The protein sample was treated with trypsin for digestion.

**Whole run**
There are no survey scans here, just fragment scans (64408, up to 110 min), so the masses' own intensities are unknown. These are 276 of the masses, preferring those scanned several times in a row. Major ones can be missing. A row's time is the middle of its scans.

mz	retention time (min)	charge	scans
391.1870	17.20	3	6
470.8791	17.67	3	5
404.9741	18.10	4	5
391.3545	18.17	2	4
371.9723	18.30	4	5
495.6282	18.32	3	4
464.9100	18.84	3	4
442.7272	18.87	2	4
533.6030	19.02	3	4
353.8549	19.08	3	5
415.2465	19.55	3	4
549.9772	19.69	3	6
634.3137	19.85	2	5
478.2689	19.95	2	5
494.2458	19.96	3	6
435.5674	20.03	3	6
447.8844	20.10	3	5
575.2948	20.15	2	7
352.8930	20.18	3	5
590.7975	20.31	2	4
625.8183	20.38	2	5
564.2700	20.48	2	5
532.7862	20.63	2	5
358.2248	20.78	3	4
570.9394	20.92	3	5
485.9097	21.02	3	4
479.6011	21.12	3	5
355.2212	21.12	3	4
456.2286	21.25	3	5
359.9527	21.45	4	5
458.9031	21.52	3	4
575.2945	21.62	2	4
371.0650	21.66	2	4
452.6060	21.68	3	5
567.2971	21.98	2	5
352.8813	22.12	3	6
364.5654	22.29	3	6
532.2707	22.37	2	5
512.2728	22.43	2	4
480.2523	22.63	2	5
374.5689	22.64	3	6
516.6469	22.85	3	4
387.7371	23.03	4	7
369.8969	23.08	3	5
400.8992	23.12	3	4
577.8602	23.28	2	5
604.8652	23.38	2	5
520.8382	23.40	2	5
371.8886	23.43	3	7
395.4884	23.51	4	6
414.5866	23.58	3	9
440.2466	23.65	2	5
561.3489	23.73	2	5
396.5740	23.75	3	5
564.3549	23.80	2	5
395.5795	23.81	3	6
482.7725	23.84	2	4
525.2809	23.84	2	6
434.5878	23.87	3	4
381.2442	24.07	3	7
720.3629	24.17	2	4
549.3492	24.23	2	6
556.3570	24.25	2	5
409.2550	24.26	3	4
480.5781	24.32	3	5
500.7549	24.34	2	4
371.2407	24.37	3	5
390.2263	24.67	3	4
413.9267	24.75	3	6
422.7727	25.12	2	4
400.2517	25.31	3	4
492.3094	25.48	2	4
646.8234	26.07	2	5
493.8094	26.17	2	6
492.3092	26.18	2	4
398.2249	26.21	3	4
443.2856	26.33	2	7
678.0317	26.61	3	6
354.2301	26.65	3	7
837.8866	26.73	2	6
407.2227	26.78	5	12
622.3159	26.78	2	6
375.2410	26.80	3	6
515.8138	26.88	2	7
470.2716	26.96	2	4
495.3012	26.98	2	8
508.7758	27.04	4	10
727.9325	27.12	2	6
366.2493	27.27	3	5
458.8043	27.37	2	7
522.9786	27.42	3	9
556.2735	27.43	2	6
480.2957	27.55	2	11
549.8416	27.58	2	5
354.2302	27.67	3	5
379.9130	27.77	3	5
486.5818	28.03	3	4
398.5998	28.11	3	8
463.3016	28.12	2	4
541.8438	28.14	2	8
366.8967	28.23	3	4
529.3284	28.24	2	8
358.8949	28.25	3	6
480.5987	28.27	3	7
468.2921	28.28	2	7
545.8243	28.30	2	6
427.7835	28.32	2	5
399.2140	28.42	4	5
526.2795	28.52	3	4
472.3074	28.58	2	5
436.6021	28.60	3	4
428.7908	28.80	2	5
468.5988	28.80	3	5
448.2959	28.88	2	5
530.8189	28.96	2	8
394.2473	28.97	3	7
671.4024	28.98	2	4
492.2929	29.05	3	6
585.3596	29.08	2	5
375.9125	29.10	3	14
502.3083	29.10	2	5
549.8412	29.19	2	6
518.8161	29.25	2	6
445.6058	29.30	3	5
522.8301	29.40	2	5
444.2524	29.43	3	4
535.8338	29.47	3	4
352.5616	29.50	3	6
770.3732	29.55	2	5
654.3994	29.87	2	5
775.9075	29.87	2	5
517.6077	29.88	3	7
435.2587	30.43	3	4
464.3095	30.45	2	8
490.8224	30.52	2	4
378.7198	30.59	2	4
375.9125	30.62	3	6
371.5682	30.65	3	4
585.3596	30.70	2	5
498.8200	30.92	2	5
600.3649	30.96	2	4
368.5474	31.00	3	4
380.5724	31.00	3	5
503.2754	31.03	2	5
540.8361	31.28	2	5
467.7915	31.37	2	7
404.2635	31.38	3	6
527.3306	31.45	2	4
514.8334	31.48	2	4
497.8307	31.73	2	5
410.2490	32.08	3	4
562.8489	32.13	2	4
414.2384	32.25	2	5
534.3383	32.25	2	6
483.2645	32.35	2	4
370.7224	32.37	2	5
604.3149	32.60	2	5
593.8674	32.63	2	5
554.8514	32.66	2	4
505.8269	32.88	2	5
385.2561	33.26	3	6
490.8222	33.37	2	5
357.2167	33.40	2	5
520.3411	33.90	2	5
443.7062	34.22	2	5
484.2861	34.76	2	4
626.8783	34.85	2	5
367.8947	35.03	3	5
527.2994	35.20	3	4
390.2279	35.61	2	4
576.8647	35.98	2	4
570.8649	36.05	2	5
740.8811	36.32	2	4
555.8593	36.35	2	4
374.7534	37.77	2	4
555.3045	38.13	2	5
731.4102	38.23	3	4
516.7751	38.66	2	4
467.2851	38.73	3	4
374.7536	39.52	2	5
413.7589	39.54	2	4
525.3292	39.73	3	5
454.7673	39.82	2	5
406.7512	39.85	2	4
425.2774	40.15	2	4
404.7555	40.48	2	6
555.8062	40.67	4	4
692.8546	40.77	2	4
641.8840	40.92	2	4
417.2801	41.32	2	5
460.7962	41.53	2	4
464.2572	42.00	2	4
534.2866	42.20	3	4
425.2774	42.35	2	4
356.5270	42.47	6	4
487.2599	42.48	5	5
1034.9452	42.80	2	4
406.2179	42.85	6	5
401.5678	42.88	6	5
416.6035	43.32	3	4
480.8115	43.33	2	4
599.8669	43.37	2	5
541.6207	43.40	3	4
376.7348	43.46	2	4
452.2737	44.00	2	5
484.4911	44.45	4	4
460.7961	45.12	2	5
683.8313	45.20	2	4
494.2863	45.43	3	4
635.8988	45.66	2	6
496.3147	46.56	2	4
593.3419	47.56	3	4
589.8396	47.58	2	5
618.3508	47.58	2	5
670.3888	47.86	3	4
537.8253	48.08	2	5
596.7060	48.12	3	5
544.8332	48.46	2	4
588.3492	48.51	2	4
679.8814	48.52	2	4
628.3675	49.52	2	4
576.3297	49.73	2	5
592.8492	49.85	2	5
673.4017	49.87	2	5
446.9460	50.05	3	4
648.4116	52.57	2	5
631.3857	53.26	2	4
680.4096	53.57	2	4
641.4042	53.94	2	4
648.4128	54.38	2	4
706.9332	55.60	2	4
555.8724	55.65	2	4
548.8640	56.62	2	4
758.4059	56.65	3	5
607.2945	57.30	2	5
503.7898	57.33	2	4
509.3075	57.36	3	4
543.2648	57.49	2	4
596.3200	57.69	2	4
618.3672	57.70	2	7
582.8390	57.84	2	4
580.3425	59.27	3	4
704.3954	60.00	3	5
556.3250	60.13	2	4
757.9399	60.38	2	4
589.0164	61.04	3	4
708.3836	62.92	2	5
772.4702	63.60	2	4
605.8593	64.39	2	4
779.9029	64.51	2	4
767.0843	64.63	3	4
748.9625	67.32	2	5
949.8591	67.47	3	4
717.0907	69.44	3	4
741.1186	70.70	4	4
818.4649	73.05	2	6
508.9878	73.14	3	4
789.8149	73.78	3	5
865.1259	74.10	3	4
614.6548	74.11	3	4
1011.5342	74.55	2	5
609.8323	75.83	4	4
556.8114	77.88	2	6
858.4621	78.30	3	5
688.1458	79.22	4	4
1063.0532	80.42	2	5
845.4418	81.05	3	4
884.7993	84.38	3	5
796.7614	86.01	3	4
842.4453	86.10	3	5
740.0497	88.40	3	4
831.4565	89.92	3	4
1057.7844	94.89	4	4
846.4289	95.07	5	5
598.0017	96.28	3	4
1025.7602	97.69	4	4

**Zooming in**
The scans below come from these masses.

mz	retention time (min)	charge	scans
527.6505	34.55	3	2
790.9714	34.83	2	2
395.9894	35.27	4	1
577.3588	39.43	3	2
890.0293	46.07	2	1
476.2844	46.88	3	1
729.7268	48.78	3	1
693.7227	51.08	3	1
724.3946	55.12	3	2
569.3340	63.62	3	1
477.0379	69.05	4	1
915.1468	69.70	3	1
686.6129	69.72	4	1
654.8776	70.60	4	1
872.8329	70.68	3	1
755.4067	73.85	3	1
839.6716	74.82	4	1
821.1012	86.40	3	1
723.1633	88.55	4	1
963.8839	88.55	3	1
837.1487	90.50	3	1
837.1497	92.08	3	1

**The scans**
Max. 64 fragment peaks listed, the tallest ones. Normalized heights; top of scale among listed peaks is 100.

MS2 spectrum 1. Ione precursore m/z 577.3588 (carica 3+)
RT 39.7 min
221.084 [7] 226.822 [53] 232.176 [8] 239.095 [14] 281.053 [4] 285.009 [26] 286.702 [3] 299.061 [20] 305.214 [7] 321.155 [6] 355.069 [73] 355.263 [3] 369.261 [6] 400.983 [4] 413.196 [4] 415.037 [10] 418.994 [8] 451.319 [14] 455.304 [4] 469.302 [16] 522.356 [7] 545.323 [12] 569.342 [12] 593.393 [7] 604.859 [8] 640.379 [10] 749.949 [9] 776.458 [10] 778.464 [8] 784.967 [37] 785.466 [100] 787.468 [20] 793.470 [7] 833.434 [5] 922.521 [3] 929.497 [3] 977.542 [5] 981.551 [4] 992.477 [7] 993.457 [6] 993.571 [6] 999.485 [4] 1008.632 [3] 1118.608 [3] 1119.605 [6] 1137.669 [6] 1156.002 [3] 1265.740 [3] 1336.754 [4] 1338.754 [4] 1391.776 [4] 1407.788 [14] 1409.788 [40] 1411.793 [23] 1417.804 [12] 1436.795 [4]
Peak labels:
469.302,b3++
451.319,y1
569.342,b5++
640.379,b7++
604.859,b6++
793.470,y5
522.356,y2
305.214,cleaved tag
593.393,y3
1137.669,b5
369.261,b1++
922.521,y6
1008.632,b4
Best match: (tmtpro)-K(tmtpro)AEAEAAK(tmtpro) - almost certain, 99%

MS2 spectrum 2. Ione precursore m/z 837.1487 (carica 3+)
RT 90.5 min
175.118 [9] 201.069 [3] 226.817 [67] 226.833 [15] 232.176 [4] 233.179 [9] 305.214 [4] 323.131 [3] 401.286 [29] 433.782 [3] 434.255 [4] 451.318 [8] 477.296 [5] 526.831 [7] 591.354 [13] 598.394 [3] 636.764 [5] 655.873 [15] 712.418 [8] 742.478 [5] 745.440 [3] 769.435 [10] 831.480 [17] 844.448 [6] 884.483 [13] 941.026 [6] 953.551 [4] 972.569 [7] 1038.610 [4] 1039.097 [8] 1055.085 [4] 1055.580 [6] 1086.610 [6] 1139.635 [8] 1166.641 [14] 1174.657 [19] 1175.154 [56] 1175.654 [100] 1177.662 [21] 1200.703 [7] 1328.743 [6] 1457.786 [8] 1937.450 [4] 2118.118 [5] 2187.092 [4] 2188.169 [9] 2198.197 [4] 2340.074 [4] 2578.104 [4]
Peak labels:
401.286,y3
831.480,p-NH3+++
655.873,b6++
591.354,b5++
884.483,b10++
769.435,b8++
175.118,y1
712.418,b7++
1457.786,y12
972.569,y8
526.831,b4++
1055.580,b13++ isotope
1086.610,y9
1328.743,y11
941.026,b11++
477.296,b3++
742.478,y6
434.255,b1
1055.085,b13++
305.214,cleaved tag
433.782,b2++
Best match: (tmtpro)-EK(tmtpro)SVEELNTELLN(deam)LLR - almost certain, 98%

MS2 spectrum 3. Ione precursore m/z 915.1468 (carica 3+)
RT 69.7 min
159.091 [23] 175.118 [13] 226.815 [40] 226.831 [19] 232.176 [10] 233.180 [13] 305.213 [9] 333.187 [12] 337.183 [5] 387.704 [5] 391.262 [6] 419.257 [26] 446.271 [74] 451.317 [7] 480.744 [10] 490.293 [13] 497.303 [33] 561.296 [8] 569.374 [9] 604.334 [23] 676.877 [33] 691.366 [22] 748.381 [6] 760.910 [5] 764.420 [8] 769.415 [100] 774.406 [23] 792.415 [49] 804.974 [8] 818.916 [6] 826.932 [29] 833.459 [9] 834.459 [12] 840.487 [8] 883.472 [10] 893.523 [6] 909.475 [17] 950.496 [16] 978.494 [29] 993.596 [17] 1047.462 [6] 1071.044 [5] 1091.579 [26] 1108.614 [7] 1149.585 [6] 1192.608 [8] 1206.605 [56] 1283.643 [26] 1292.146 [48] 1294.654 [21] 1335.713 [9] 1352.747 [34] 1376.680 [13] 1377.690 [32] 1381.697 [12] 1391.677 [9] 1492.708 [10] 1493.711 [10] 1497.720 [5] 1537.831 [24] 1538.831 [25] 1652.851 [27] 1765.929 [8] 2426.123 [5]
Peak labels:
769.415,y11++
446.271,y4
1206.605,b8
792.415,b5
1352.747,y9
497.303,y6++
676.877,y9++
826.932,y12++
978.494,b6
1652.851,y12
419.257,b1
1091.579,b7
1538.831,y11 isotope
1537.831,y11
604.334,b3
774.406,b5-H2O
159.091,Imm-W
691.366,b4
993.596,y6
909.475,p-NH3+++
950.496,a6
490.293,b2
175.118,y1
333.187,y3
883.472,y13++
1391.677,b10
305.213,cleaved tag
1335.713,y9-NH3
1765.929,y13
764.420,a5
561.296,y5
1108.614,y7
1149.585,b15++
391.262,a1
760.910,y11-NH3++
Best match: (tmtpro)-NANSTWLN(deam)GQPFDK(tmtpro)DLSAR - almost certain, 99%

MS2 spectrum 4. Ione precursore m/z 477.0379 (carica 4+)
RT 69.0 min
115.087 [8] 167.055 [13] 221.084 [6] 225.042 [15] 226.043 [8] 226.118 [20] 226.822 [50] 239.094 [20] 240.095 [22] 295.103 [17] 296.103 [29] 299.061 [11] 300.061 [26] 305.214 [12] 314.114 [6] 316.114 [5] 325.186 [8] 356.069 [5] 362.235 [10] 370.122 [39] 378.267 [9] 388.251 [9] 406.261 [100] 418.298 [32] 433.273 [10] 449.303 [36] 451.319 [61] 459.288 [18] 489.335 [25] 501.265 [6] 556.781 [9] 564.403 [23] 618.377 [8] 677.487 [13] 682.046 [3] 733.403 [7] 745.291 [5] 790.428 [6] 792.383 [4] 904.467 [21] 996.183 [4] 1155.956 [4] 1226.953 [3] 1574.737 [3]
Peak labels:
451.319,y1
418.298,b1
489.335,b2
564.403,y2
904.467,b6
677.487,y3
305.214,cleaved tag
618.377,b3
325.186,int. PQV
733.403,b4
790.428,b5
316.114,int. AED
Best match: (tmtpro)-IAEDGNPQVLIK(tmtpro) - almost certain, 99%

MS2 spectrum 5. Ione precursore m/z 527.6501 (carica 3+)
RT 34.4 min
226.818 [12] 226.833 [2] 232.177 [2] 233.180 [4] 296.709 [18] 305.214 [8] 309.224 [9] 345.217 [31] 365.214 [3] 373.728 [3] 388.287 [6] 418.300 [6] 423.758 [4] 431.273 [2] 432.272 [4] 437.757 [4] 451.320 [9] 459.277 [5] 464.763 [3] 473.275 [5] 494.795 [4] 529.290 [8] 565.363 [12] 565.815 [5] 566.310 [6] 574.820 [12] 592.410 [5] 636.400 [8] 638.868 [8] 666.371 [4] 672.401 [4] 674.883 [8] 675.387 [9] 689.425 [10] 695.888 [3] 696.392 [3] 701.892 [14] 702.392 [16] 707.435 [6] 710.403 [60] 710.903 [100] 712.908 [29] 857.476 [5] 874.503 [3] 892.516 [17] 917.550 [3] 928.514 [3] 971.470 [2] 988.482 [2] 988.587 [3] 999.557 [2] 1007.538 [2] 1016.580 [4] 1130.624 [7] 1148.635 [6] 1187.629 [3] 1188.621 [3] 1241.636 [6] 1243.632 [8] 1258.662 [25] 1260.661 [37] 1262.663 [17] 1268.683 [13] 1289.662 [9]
Peak labels:
345.217,b3++
892.516,y6
565.363,y2
689.425,b3
451.320,y1
305.214,cleaved tag
636.400,y3
1130.624,b8
418.300,b1
707.435,y4
857.476,b5-NH3
565.815,b8++
473.275,b6++
672.401,b3-NH3
437.757,b5++
1016.580,b7
365.214,b4-NH3++
874.503,b5
373.728,b4++
928.514,b6-NH3
988.587,a7
464.763,b6-NH3++
1007.538,y7
999.557,b7-NH3
Best match: (tmtpro)-IRN(deam)GQAANK(tmtpro) - almost certain, 99%

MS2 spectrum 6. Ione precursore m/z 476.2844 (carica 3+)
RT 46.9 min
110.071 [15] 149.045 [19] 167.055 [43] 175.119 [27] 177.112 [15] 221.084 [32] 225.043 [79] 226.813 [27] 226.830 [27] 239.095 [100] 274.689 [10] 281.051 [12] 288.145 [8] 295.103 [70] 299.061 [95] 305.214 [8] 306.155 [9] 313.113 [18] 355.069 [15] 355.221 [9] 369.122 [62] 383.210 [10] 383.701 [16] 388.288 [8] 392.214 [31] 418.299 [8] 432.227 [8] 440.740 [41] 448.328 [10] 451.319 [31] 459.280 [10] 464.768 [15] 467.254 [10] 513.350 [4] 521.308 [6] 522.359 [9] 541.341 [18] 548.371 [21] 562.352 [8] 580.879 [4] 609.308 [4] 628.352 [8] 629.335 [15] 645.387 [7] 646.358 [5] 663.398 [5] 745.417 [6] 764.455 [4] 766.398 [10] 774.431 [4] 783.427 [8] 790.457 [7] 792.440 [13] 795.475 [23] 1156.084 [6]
Peak labels:
451.319,y1
548.371,y2
792.440,b5
274.689,y2++
562.352,b3
418.299,b1
305.214,cleaved tag
645.387,b4-H2O
663.398,b4
774.431,b5-H2O
Best match: (tmtpro)-LGSTESPK(tmtpro) - highly likely, 90%

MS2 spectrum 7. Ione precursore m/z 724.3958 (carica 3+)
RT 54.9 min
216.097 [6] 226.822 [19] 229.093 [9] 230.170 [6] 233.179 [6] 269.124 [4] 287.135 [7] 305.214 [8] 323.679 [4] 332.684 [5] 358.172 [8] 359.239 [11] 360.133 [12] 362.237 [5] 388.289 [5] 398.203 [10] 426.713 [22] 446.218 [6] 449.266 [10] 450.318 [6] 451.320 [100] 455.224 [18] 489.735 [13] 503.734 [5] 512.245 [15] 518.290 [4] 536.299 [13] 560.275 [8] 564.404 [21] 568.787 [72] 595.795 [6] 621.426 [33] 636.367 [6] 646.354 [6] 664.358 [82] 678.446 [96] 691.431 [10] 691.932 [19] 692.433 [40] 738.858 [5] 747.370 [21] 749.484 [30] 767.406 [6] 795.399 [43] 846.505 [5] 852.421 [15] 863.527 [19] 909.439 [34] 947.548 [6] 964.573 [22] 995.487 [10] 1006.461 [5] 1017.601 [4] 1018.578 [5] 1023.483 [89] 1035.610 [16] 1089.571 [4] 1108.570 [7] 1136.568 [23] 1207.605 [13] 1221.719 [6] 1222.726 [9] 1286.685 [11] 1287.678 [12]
Peak labels:
451.320,y1
678.446,y4
1023.483,b8
664.358,b4
795.399,b5
909.439,b7
621.426,y3
749.484,y5
1136.568,b9
964.573,y7
564.404,y2
863.527,y6
1035.610,y8
852.421,b6
536.299,b3
1207.605,b10
360.133,int. MGGN
995.487,a8
449.266,b2
229.093,int. GGN
305.214,cleaved tag
358.172,int. ATNA
287.135,int. ATN
1108.570,a9
646.354,b4-H2O
767.406,a5
216.097,int. SQ
947.548,y7-NH3
636.367,a4
1018.578,y8-NH3
362.237,b1
846.505,y6-NH3
1006.461,b8-NH3
518.290,b3-H2O
1017.601,y8-H2O
269.124,int. ATN-H2O
Best match: (tmtpro)-GSSQMGGNIATNAGGIK(tmtpro) - almost certain, 99%

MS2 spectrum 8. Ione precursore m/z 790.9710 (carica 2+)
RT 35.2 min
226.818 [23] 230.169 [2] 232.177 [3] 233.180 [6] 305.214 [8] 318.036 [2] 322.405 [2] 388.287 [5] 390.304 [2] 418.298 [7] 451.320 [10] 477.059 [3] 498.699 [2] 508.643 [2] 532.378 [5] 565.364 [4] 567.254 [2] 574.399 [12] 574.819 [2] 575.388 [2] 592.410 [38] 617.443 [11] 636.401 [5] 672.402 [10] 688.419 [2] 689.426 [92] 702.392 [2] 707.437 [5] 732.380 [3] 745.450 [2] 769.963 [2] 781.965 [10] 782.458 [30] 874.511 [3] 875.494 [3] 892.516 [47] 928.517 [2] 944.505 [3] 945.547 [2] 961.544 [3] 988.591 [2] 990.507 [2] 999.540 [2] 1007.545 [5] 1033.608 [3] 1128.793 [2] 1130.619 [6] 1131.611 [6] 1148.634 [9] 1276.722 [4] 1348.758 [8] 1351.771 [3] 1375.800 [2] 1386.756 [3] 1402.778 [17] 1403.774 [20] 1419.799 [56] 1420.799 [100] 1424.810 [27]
Same neutral mass as scan 5, at another charge. Recurring here: scan 5's b5, b8, y1, y2, y3, y4, y6 and y7.
Peak labels:
689.426,b3
892.516,y6
782.458,p-NH3++
574.399,b2
672.402,b3-NH3
451.320,y1
781.965,p-H2O++
305.214,cleaved tag
418.298,b1
1130.619,b8
1007.545,y7
707.437,y4
636.401,y3
565.364,y2
874.511,b5
875.494,y6-NH3
390.304,a1
928.517,b6-NH3
945.547,b6
Best match: (tmtpro)-IRN(deam)GQAANK(tmtpro) - almost certain, 99%

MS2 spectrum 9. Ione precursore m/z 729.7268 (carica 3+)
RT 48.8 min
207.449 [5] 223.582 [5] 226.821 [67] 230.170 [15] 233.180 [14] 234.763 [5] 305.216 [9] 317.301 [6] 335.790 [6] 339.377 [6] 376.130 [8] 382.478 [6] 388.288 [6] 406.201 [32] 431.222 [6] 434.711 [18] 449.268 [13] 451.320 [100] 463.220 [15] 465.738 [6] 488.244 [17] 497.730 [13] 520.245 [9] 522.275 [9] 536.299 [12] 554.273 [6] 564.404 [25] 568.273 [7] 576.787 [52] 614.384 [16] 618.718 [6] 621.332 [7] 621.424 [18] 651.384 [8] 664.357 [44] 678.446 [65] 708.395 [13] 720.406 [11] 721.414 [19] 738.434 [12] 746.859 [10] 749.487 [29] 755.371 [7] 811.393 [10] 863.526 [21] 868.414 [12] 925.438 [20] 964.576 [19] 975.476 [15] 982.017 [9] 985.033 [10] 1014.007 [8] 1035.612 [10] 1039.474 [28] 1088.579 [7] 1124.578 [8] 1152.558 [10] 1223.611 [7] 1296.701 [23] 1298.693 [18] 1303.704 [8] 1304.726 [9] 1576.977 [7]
Relative to scan 7, this peptide measures about 15.99 Da heavier. The peaks in common include that scan's y1, y2, y3, y4, y5, y6, y7 and y8. Moved by the same mass: scan 7's b5 to 811.393, b6 to 868.414, b7 to 925.438, b8 to 1039.474, b9 to 1152.558.
Peak labels:
451.320,y1
678.446,y4
664.357,b4
749.487,y5
1039.474,b8
564.404,y2
863.526,y6
925.438,b7
964.576,y7
621.424,y3
975.476,b8-CH4SO
708.395,p-CH4SO+++
449.268,b2
536.299,b3
868.414,b6
1035.612,y8
811.393,b5
1152.558,b9
305.216,cleaved tag
651.384,y11-H2O++
376.130,int. M(ox)GGN
1223.611,b10
Best match: (tmtpro)-GSSQM(ox)GGNIATNAGGIK(tmtpro) - almost certain, 99%

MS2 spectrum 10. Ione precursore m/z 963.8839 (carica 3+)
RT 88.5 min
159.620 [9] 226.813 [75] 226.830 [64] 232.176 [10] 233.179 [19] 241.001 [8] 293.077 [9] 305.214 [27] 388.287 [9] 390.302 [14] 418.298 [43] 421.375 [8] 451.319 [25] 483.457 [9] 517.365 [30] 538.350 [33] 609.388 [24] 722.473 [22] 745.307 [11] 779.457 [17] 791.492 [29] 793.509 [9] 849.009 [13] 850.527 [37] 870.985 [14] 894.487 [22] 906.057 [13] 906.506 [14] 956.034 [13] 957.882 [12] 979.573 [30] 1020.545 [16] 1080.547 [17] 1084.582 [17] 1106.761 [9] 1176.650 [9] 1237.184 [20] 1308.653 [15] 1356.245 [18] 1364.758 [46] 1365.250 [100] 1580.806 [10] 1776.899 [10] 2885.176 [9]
Peak labels:
418.298,b1
850.527,y6
538.350,y2
979.573,y7
517.365,b2
791.492,y10++
305.214,cleaved tag
451.319,y1
609.388,y3
722.473,y4
894.487,b5
1084.582,b15++
1080.547,b7
779.457,b4
1020.545,b13++
1308.653,b9
870.985,b10++
390.302,a1
906.506,b11++
956.034,b12++
849.009,y11++
957.882,p-H2O+++
1176.650,b17++
793.509,y5
Best match: (tmtpro)-IVFDDADLDK(tmtpro)AVEGALASK(tmtpro) - almost certain, 99%

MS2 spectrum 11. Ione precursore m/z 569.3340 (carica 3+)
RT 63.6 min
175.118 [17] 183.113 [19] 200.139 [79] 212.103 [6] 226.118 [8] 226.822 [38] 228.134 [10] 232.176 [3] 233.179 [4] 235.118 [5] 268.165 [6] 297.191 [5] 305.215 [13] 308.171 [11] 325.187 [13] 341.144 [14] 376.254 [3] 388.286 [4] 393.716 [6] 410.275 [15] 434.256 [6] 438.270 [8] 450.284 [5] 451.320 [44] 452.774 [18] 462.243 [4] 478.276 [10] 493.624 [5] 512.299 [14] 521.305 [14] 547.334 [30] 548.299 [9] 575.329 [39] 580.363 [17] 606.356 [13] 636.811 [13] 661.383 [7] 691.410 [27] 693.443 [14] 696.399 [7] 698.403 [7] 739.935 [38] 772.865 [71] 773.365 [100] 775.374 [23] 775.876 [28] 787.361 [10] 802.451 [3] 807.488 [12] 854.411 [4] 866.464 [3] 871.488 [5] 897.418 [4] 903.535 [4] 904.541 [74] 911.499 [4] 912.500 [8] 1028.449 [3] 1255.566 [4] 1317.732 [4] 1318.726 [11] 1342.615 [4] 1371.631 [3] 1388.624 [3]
Peak labels:
200.139,a2
904.541,y5
451.320,y1
575.329,int. PGIGLH
739.935,y11++
691.410,y10++
452.774,y5++
580.363,y2
521.305,y6++
693.443,y3
512.299,y6-H2O++
325.187,b3
606.356,y8++
305.215,cleaved tag
807.488,y4
308.171,int. GLH
228.134,b2
438.270,int. PGIGL
268.165,int. LPG
297.191,a3
493.624,y11+++
462.243,int. LHPN
802.451,b8
Best match: NLPGIGLHPNLEK(tmtpro) - almost certain, 99%

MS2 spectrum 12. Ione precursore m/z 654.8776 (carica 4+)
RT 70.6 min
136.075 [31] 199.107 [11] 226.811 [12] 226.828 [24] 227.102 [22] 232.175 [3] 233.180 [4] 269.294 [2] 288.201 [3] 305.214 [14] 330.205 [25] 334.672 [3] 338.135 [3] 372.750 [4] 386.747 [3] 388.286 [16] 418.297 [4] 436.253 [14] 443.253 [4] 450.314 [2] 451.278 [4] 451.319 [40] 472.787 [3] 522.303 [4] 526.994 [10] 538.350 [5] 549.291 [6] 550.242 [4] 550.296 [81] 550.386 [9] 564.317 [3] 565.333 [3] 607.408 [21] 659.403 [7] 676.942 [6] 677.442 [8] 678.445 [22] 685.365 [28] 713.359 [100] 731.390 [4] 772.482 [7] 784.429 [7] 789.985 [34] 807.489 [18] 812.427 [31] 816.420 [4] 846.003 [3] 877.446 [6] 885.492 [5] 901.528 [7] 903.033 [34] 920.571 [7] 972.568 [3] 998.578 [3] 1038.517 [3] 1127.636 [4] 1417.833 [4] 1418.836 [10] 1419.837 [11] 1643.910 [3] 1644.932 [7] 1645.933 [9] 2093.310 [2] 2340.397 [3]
Peak labels:
713.359,b3
550.296,b2
451.319,y1
903.033,y11++
789.985,y9++
812.427,b4
136.075,Imm-Y
685.365,a3
227.102,int. PE
678.445,y4
607.408,y3
807.489,y5
436.253,b1
305.214,cleaved tag
199.107,int. PE-CO
526.994,y9+++
550.386,y2
677.442,y7++ isotope
784.429,a4
659.403,int. PEK(tmtpro)
772.482,int. PEK(tmtpro)I
901.528,int. PEK(tmtpro)IE
920.571,y6
676.942,y7++
885.492,int. PEPEK(tmtpro)
522.303,a2
1038.517,b6
972.568,int. PEK(tmtpro)IEA
998.578,int. PEPEK(tmtpro)I
Best match: (tmtpro)-MNYVPEPEK(tmtpro)IEAGVK(tmtpro) - almost certain, 99%

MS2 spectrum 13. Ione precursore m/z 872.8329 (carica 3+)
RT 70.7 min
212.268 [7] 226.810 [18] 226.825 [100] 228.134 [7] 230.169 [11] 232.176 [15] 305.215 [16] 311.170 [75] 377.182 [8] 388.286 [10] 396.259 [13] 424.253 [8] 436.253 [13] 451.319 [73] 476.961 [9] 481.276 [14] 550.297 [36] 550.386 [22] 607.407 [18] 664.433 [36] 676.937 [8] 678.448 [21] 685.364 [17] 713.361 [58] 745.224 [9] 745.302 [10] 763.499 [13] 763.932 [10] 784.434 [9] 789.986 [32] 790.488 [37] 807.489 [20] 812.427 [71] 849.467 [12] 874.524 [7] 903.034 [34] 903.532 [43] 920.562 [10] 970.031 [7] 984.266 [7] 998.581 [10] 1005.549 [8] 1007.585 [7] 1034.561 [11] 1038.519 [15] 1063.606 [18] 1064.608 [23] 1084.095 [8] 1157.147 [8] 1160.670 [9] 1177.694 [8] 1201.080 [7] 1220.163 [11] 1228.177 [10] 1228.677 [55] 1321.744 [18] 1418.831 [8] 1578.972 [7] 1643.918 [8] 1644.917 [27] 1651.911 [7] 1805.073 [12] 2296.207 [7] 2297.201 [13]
The same neutral mass as scan 12, at another charge and at about the same time. The peaks in common include scan 12's y2, y3, y4, y5, y6, y7++, y9++ and y11++.
Peak labels:
451.319,y1
812.427,b4
713.361,b3
903.532,y6-NH3
790.488,y9++ isotope
550.297,b2
903.034,y11++
789.986,y9++
550.386,y2
678.448,y4
807.489,y5
607.407,y3
685.364,a3
305.215,cleaved tag
1038.519,b6
436.253,b1
1805.073,y11
998.581,int. PEPEK(tmtpro)I
920.562,y6
784.434,a4
676.937,y7++
1005.549,b12++
377.182,int. NYV
1578.972,y9
970.031,b11++
228.134,int. AGV
Best match: (tmtpro)-MNYVPEPEK(tmtpro)IEAGVK(tmtpro) - almost certain, 99%

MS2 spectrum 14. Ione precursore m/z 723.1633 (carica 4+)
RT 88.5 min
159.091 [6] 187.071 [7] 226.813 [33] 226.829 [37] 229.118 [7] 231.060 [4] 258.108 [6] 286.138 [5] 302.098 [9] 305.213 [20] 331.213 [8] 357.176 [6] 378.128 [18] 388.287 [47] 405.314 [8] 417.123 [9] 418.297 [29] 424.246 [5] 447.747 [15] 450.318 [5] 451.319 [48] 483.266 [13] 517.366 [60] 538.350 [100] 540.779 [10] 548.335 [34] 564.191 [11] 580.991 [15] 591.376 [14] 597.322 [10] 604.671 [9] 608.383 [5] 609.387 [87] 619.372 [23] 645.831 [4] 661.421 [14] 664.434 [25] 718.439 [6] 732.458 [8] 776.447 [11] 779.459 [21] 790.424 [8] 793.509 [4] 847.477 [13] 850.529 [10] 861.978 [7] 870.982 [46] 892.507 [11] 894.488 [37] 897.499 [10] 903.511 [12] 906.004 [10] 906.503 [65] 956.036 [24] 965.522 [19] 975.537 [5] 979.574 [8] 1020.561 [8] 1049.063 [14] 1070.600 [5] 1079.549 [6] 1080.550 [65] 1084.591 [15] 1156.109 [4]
The same neutral mass as scan 10, at another charge and at about the same time. Shared peaks include that scan's b13++, b15++, y1, y2, y3, y5, y6 and y7.
Peak labels:
538.350,y2
609.387,y3
1080.550,b7
906.503,b11++
517.366,b2
451.319,y1
870.982,b10++
894.488,b5
548.335,int. DK(tmtpro)
418.297,b1
664.434,b3
956.036,b12++
619.372,int. DK(tmtpro)A
779.459,b4
305.213,cleaved tag
965.522,b6
378.128,int. FDD
1084.591,b15++
661.421,int. LDK(tmtpro)
1049.063,b14++
591.376,y3-H2O
776.447,int. DLDK(tmtpro)
897.499,b11-H2O++
850.529,y6
302.098,int. DDA
417.123,int. DDAD
732.458,int. LDK(tmtpro)A
1020.561,b13++
979.574,y7
187.071,int. DA
229.118,int. DL
861.978,b10-H2O++
718.439,int. DK(tmtpro)AV
357.176,int. AVEG
258.108,int. EGA
286.138,int. VEG
231.060,int. DD
793.509,y5
Best match: (tmtpro)-IVFDDADLDK(tmtpro)AVEGALASK(tmtpro) - almost certain, 99%

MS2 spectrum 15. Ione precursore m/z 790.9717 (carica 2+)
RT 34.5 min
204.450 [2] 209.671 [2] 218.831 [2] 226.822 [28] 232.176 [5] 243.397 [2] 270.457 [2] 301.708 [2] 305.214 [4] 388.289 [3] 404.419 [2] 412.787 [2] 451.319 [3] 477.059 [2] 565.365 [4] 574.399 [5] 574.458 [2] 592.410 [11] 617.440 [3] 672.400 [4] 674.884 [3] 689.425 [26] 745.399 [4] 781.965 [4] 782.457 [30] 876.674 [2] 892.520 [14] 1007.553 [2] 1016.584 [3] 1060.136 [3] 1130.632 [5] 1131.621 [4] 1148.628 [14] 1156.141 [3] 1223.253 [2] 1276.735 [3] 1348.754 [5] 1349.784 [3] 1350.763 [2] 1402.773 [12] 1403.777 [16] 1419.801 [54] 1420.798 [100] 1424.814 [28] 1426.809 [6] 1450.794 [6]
The same neutral mass as scan 5, in a different charge state and at about the same time. Shared peaks include that scan's b3, b7, b8, y1, y2, y6 and y7.
Peak labels:
782.457,p-NH3++
689.425,b3
892.520,y6
574.399,b2
1130.632,b8
565.365,y2
672.400,b3-NH3
781.965,p-H2O++
305.214,cleaved tag
451.319,y1
1016.584,b7
1007.553,y7
Best match: (tmtpro)-IRN(deam)GQAANK(tmtpro) - almost certain, 98%

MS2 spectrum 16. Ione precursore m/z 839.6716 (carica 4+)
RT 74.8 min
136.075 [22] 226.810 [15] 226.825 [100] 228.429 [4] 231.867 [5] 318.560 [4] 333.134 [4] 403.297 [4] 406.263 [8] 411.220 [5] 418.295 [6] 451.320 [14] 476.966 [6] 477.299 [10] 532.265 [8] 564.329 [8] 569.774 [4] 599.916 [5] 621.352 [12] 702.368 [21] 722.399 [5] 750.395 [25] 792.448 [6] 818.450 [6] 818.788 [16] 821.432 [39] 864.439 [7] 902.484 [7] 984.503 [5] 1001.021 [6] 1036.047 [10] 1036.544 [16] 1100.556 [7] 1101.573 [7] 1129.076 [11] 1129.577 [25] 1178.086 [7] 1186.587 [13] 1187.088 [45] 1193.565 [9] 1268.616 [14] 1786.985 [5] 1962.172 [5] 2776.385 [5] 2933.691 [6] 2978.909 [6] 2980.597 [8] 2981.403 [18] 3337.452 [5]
Peak labels:
821.432,b6
1129.577,y21++ isotope
750.395,b5
136.075,Imm-Y
702.368,y6
1036.544,y19++ isotope
1186.587,y22++
621.352,b4
1129.076,y21++
477.299,b2
1036.047,y19++
406.263,b1
532.265,y4
564.329,b3
1100.556,y20++
902.484,y8
1178.086,y22-NH3++
722.399,a5
984.503,b7
Best match: (tmtpro)-TASGEAYN(deam)GEATIRPGWGTTQSLGLGWNR - about even, 60%; (tmtpro)-TASGEAYNGEATIRPGWGTTQ(deam)SLGLGWNR - less likely, 20%
Too few site-determining ions to place the modification firmly.

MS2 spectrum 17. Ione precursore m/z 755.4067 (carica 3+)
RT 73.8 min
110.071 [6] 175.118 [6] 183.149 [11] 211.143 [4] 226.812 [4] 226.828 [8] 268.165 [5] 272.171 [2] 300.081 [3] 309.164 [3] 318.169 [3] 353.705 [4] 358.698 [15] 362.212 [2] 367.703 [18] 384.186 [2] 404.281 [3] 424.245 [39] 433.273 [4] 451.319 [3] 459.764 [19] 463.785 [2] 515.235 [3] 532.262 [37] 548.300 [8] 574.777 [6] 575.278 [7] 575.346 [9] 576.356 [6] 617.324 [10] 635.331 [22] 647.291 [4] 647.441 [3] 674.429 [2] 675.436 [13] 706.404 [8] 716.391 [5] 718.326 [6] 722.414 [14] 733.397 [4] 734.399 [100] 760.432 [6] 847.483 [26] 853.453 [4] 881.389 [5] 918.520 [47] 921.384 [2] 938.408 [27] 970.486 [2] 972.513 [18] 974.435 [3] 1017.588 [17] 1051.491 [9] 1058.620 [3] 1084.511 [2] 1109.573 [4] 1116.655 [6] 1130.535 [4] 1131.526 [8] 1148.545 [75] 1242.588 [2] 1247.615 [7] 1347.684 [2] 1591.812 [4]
Peak labels:
734.399,b4
1148.545,y10
918.520,b6
532.262,y4
938.408,y8
847.483,b5
635.331,b3
1017.588,b7
183.149,int. PI-CO
617.324,b3-H2O
1051.491,y9
706.404,a4
548.300,b2
1131.526,y10-NH3
1247.615,y11
575.278,y10++ isotope
175.118,y1
718.326,y6
110.071,Imm-H
574.777,y10++
1116.655,b8
716.391,b4-H2O
881.389,y7
268.165,int. PIG
1130.535,y10-H2O
211.143,int. PI
433.273,b1
647.291,y5
515.235,y4-NH3
921.384,y8-NH3
Best match: (tmtpro)-QDSVIAVVPIGYADGYHR - almost certain, 99%
Further peaks fit a co-eluting peptide: (tmtpro)-TIGVPTANVHPDVEFIPR [z=3] - y2 272.171, b4 675.436, y6 760.432, y8 972.513, b8 1058.620, y9 1109.573, y14 1591.812

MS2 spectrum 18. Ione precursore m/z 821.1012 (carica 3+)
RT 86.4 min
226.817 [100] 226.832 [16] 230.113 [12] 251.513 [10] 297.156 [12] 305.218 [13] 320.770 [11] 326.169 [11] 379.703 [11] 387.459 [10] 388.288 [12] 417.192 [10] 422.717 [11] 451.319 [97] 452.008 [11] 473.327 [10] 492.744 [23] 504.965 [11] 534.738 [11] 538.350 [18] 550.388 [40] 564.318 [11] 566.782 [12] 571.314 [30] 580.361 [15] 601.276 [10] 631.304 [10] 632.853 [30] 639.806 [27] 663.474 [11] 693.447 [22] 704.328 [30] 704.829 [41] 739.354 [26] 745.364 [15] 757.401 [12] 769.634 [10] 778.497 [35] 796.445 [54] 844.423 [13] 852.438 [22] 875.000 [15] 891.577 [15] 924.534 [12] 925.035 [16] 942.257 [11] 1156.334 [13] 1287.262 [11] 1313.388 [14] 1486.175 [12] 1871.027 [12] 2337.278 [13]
Peak labels:
451.319,y1
704.829,b9++ isotope
550.388,y2
778.497,y4
571.314,b2
704.328,b9++
639.806,b8++
492.744,b6-H2O++
891.577,y5
844.423,b4
757.401,b3
422.717,b4++
663.474,y3
Best match: (tmtpro)-EHWSGTFEEYLDLVK(tmtpro) - almost certain, 99%

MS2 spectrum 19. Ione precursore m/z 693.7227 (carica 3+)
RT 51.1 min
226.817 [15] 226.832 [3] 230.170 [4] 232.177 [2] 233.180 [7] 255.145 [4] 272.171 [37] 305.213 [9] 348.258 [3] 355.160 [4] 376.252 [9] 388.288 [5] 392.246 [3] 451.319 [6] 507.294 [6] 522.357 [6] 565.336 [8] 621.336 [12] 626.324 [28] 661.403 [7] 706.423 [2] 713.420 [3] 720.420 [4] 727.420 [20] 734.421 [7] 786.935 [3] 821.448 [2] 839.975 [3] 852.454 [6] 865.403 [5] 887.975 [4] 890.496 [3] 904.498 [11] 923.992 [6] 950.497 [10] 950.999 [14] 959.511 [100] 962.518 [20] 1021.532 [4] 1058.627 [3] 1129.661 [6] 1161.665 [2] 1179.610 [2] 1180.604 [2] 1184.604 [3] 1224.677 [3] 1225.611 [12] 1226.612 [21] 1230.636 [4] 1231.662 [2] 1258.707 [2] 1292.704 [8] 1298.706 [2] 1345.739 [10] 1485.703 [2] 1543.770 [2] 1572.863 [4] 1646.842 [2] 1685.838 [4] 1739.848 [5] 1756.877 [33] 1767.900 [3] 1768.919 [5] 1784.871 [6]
Peak labels:
272.171,y2
626.324,y5
727.420,b8++
621.336,b3
904.498,b11++
1345.739,y9
950.497,b6
376.252,b1
305.213,cleaved tag
565.336,y7++
734.421,b4
852.454,y12++
1129.661,y7
507.294,b2
355.160,int. PQE
1021.532,b7
255.145,y2-NH3
1572.863,y11
720.420,int. SEAK(tmtpro)
1058.627,y6
786.935,y11++
348.258,a1
839.975,b10++
821.448,b5
706.423,a4
1258.707,y8
Best match: (tmtpro)-AMNISEAK(tmtpro)PQEPR - almost certain, 99%

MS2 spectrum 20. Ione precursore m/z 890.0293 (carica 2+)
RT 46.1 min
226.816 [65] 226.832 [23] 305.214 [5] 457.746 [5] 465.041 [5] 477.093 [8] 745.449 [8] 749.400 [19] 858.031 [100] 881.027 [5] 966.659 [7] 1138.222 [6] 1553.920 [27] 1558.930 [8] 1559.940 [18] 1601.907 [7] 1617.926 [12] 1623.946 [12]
Peak labels: nothing assigned
Best match: no reliable match

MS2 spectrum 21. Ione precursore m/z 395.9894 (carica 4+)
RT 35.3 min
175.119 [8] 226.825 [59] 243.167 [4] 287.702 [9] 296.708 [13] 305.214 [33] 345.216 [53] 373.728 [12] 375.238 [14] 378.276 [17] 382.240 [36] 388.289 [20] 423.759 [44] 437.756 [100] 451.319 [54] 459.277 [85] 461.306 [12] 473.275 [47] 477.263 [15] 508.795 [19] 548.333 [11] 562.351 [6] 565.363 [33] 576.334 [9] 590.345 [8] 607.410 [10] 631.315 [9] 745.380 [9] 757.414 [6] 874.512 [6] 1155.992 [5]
The same neutral mass as scan 5, in a different charge state. Shared peaks include scan 5's b3++, b4++, b5, b5++, b6++, y1 and y2.
Peak labels:
437.756,b5++
451.319,y1
345.216,b3++
473.275,b6++
305.214,cleaved tag
565.363,y2
508.795,b7++
373.728,b4++
548.333,y2-NH3
287.702,b2++
874.512,b5
Best match: (tmtpro)-IRN(deam)GQAANK(tmtpro) - almost certain, 98%

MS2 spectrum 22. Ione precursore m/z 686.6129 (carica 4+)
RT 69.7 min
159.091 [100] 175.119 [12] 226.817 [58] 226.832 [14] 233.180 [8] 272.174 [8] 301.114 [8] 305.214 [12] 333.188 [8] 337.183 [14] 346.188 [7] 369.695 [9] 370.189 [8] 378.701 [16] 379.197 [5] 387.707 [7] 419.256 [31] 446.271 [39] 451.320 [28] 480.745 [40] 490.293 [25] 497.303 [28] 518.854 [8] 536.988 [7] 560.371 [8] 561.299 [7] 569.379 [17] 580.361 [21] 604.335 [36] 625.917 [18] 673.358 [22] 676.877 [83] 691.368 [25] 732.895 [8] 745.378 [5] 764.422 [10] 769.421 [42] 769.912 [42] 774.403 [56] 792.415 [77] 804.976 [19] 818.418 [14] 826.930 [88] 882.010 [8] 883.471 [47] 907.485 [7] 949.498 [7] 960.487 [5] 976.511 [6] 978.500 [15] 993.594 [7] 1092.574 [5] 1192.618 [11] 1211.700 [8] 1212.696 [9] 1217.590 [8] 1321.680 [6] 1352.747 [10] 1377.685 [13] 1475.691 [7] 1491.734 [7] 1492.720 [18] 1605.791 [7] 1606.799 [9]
The same neutral mass as scan 3, in a different charge state and at about the same time. Shared peaks include that scan's y5, y6, y6++, y9, y9++, y11++, y12++ and y13++.
Peak labels:
159.091,Imm-W
826.930,y12++
676.877,y9++
792.415,b5
774.403,b5-H2O
883.471,y13++
769.421,y11++
446.271,y4
604.335,b3
419.256,b1
497.303,y6++
490.293,b2
691.368,b4
673.358,b4-H2O
978.500,b6
818.418,y12-NH3++
175.119,y1
305.214,cleaved tag
1352.747,y9
764.422,a5
301.114,int. N(deam)GQ
333.188,y3
993.594,y6
907.485,int. PFDK(tmtpro)D
561.299,y5
976.511,y14++
960.487,b6-H2O
Best match: (tmtpro)-NANSTWLN(deam)GQPFDK(tmtpro)DLSAR - highly likely, 90%; (tmtpro)-NANSTWLNGQ(deam)PFDK(tmtpro)DLSAR - less likely, 10%
Too few site-determining ions to place the modification firmly.

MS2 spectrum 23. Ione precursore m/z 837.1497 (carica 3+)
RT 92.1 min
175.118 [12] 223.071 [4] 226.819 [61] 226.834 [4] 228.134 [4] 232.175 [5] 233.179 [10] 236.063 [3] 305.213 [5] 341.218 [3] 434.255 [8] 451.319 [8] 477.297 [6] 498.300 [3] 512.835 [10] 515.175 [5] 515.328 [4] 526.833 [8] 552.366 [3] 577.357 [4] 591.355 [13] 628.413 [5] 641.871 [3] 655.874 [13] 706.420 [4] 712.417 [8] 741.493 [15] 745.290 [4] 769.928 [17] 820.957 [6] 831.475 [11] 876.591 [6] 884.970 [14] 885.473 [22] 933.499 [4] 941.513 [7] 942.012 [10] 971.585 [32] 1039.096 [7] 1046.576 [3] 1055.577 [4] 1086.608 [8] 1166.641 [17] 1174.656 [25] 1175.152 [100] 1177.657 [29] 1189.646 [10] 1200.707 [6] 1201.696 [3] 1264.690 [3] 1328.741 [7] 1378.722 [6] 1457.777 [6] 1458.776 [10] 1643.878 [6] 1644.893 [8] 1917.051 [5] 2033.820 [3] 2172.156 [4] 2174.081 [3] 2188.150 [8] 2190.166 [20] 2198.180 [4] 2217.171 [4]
Same precursor as scan 2, but 2 min later. A modification may sit on another residue here, which would move the fragments between the two sites. The peaks in common include scan 2's b4++, b5++, b6++, b7++, y1, y9, y11 and y12.
Peak labels:
971.585,y8
885.473,b10++ isotope
769.928,b8++
741.493,y6
884.970,b10++
655.874,b6++
591.355,b5++
175.118,y1
831.475,p-NH3+++
942.012,b11++ isotope
1458.776,y12 isotope
1086.608,y9
712.417,b7++
1644.893,y14 isotope
526.833,b4++
434.255,b1
941.513,b11++
1328.741,y11
1457.777,y12
477.297,b3++
1643.878,y14
628.413,y5
305.213,cleaved tag
515.328,y4
498.300,y4-NH3
341.218,int. LLN
Best match: (tmtpro)-EK(tmtpro)SVEELN(deam)TELLNLLR - almost certain, 99%

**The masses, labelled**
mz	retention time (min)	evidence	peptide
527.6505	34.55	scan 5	(tmtpro)-IRN(deam)GQAANK(tmtpro)
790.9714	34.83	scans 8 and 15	(tmtpro)-IRN(deam)GQAANK(tmtpro)
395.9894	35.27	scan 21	(tmtpro)-IRN(deam)GQAANK(tmtpro)
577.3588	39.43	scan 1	(tmtpro)-K(tmtpro)AEAEAAK(tmtpro)
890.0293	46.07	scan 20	unassigned
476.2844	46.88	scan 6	(tmtpro)-LGSTESPK(tmtpro)
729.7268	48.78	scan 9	(tmtpro)-GSSQM(ox)GGNIATNAGGIK(tmtpro)
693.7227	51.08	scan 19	(tmtpro)-AMNISEAK(tmtpro)PQEPR
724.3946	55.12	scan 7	(tmtpro)-GSSQMGGNIATNAGGIK(tmtpro)
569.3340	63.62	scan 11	NLPGIGLHPNLEK(tmtpro)
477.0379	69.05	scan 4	(tmtpro)-IAEDGNPQVLIK(tmtpro)
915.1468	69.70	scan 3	(tmtpro)-NANSTWLN(deam)GQPFDK(tmtpro)DLSAR
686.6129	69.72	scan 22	(tmtpro)-NANSTWLN(deam)GQPFDK(tmtpro)DLSAR (site uncertain)
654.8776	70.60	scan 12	(tmtpro)-MNYVPEPEK(tmtpro)IEAGVK(tmtpro)
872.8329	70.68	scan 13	(tmtpro)-MNYVPEPEK(tmtpro)IEAGVK(tmtpro)
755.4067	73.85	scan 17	(tmtpro)-QDSVIAVVPIGYADGYHR
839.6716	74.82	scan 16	(tmtpro)-TASGEAYN(deam)GEATIRPGWGTTQSLGLGWNR (site uncertain)
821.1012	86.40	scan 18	(tmtpro)-EHWSGTFEEYLDLVK(tmtpro)
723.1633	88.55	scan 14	(tmtpro)-IVFDDADLDK(tmtpro)AVEGALASK(tmtpro)
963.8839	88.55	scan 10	(tmtpro)-IVFDDADLDK(tmtpro)AVEGALASK(tmtpro)
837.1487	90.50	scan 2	(tmtpro)-EK(tmtpro)SVEELNTELLN(deam)LLR
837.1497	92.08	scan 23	(tmtpro)-EK(tmtpro)SVEELN(deam)TELLNLLR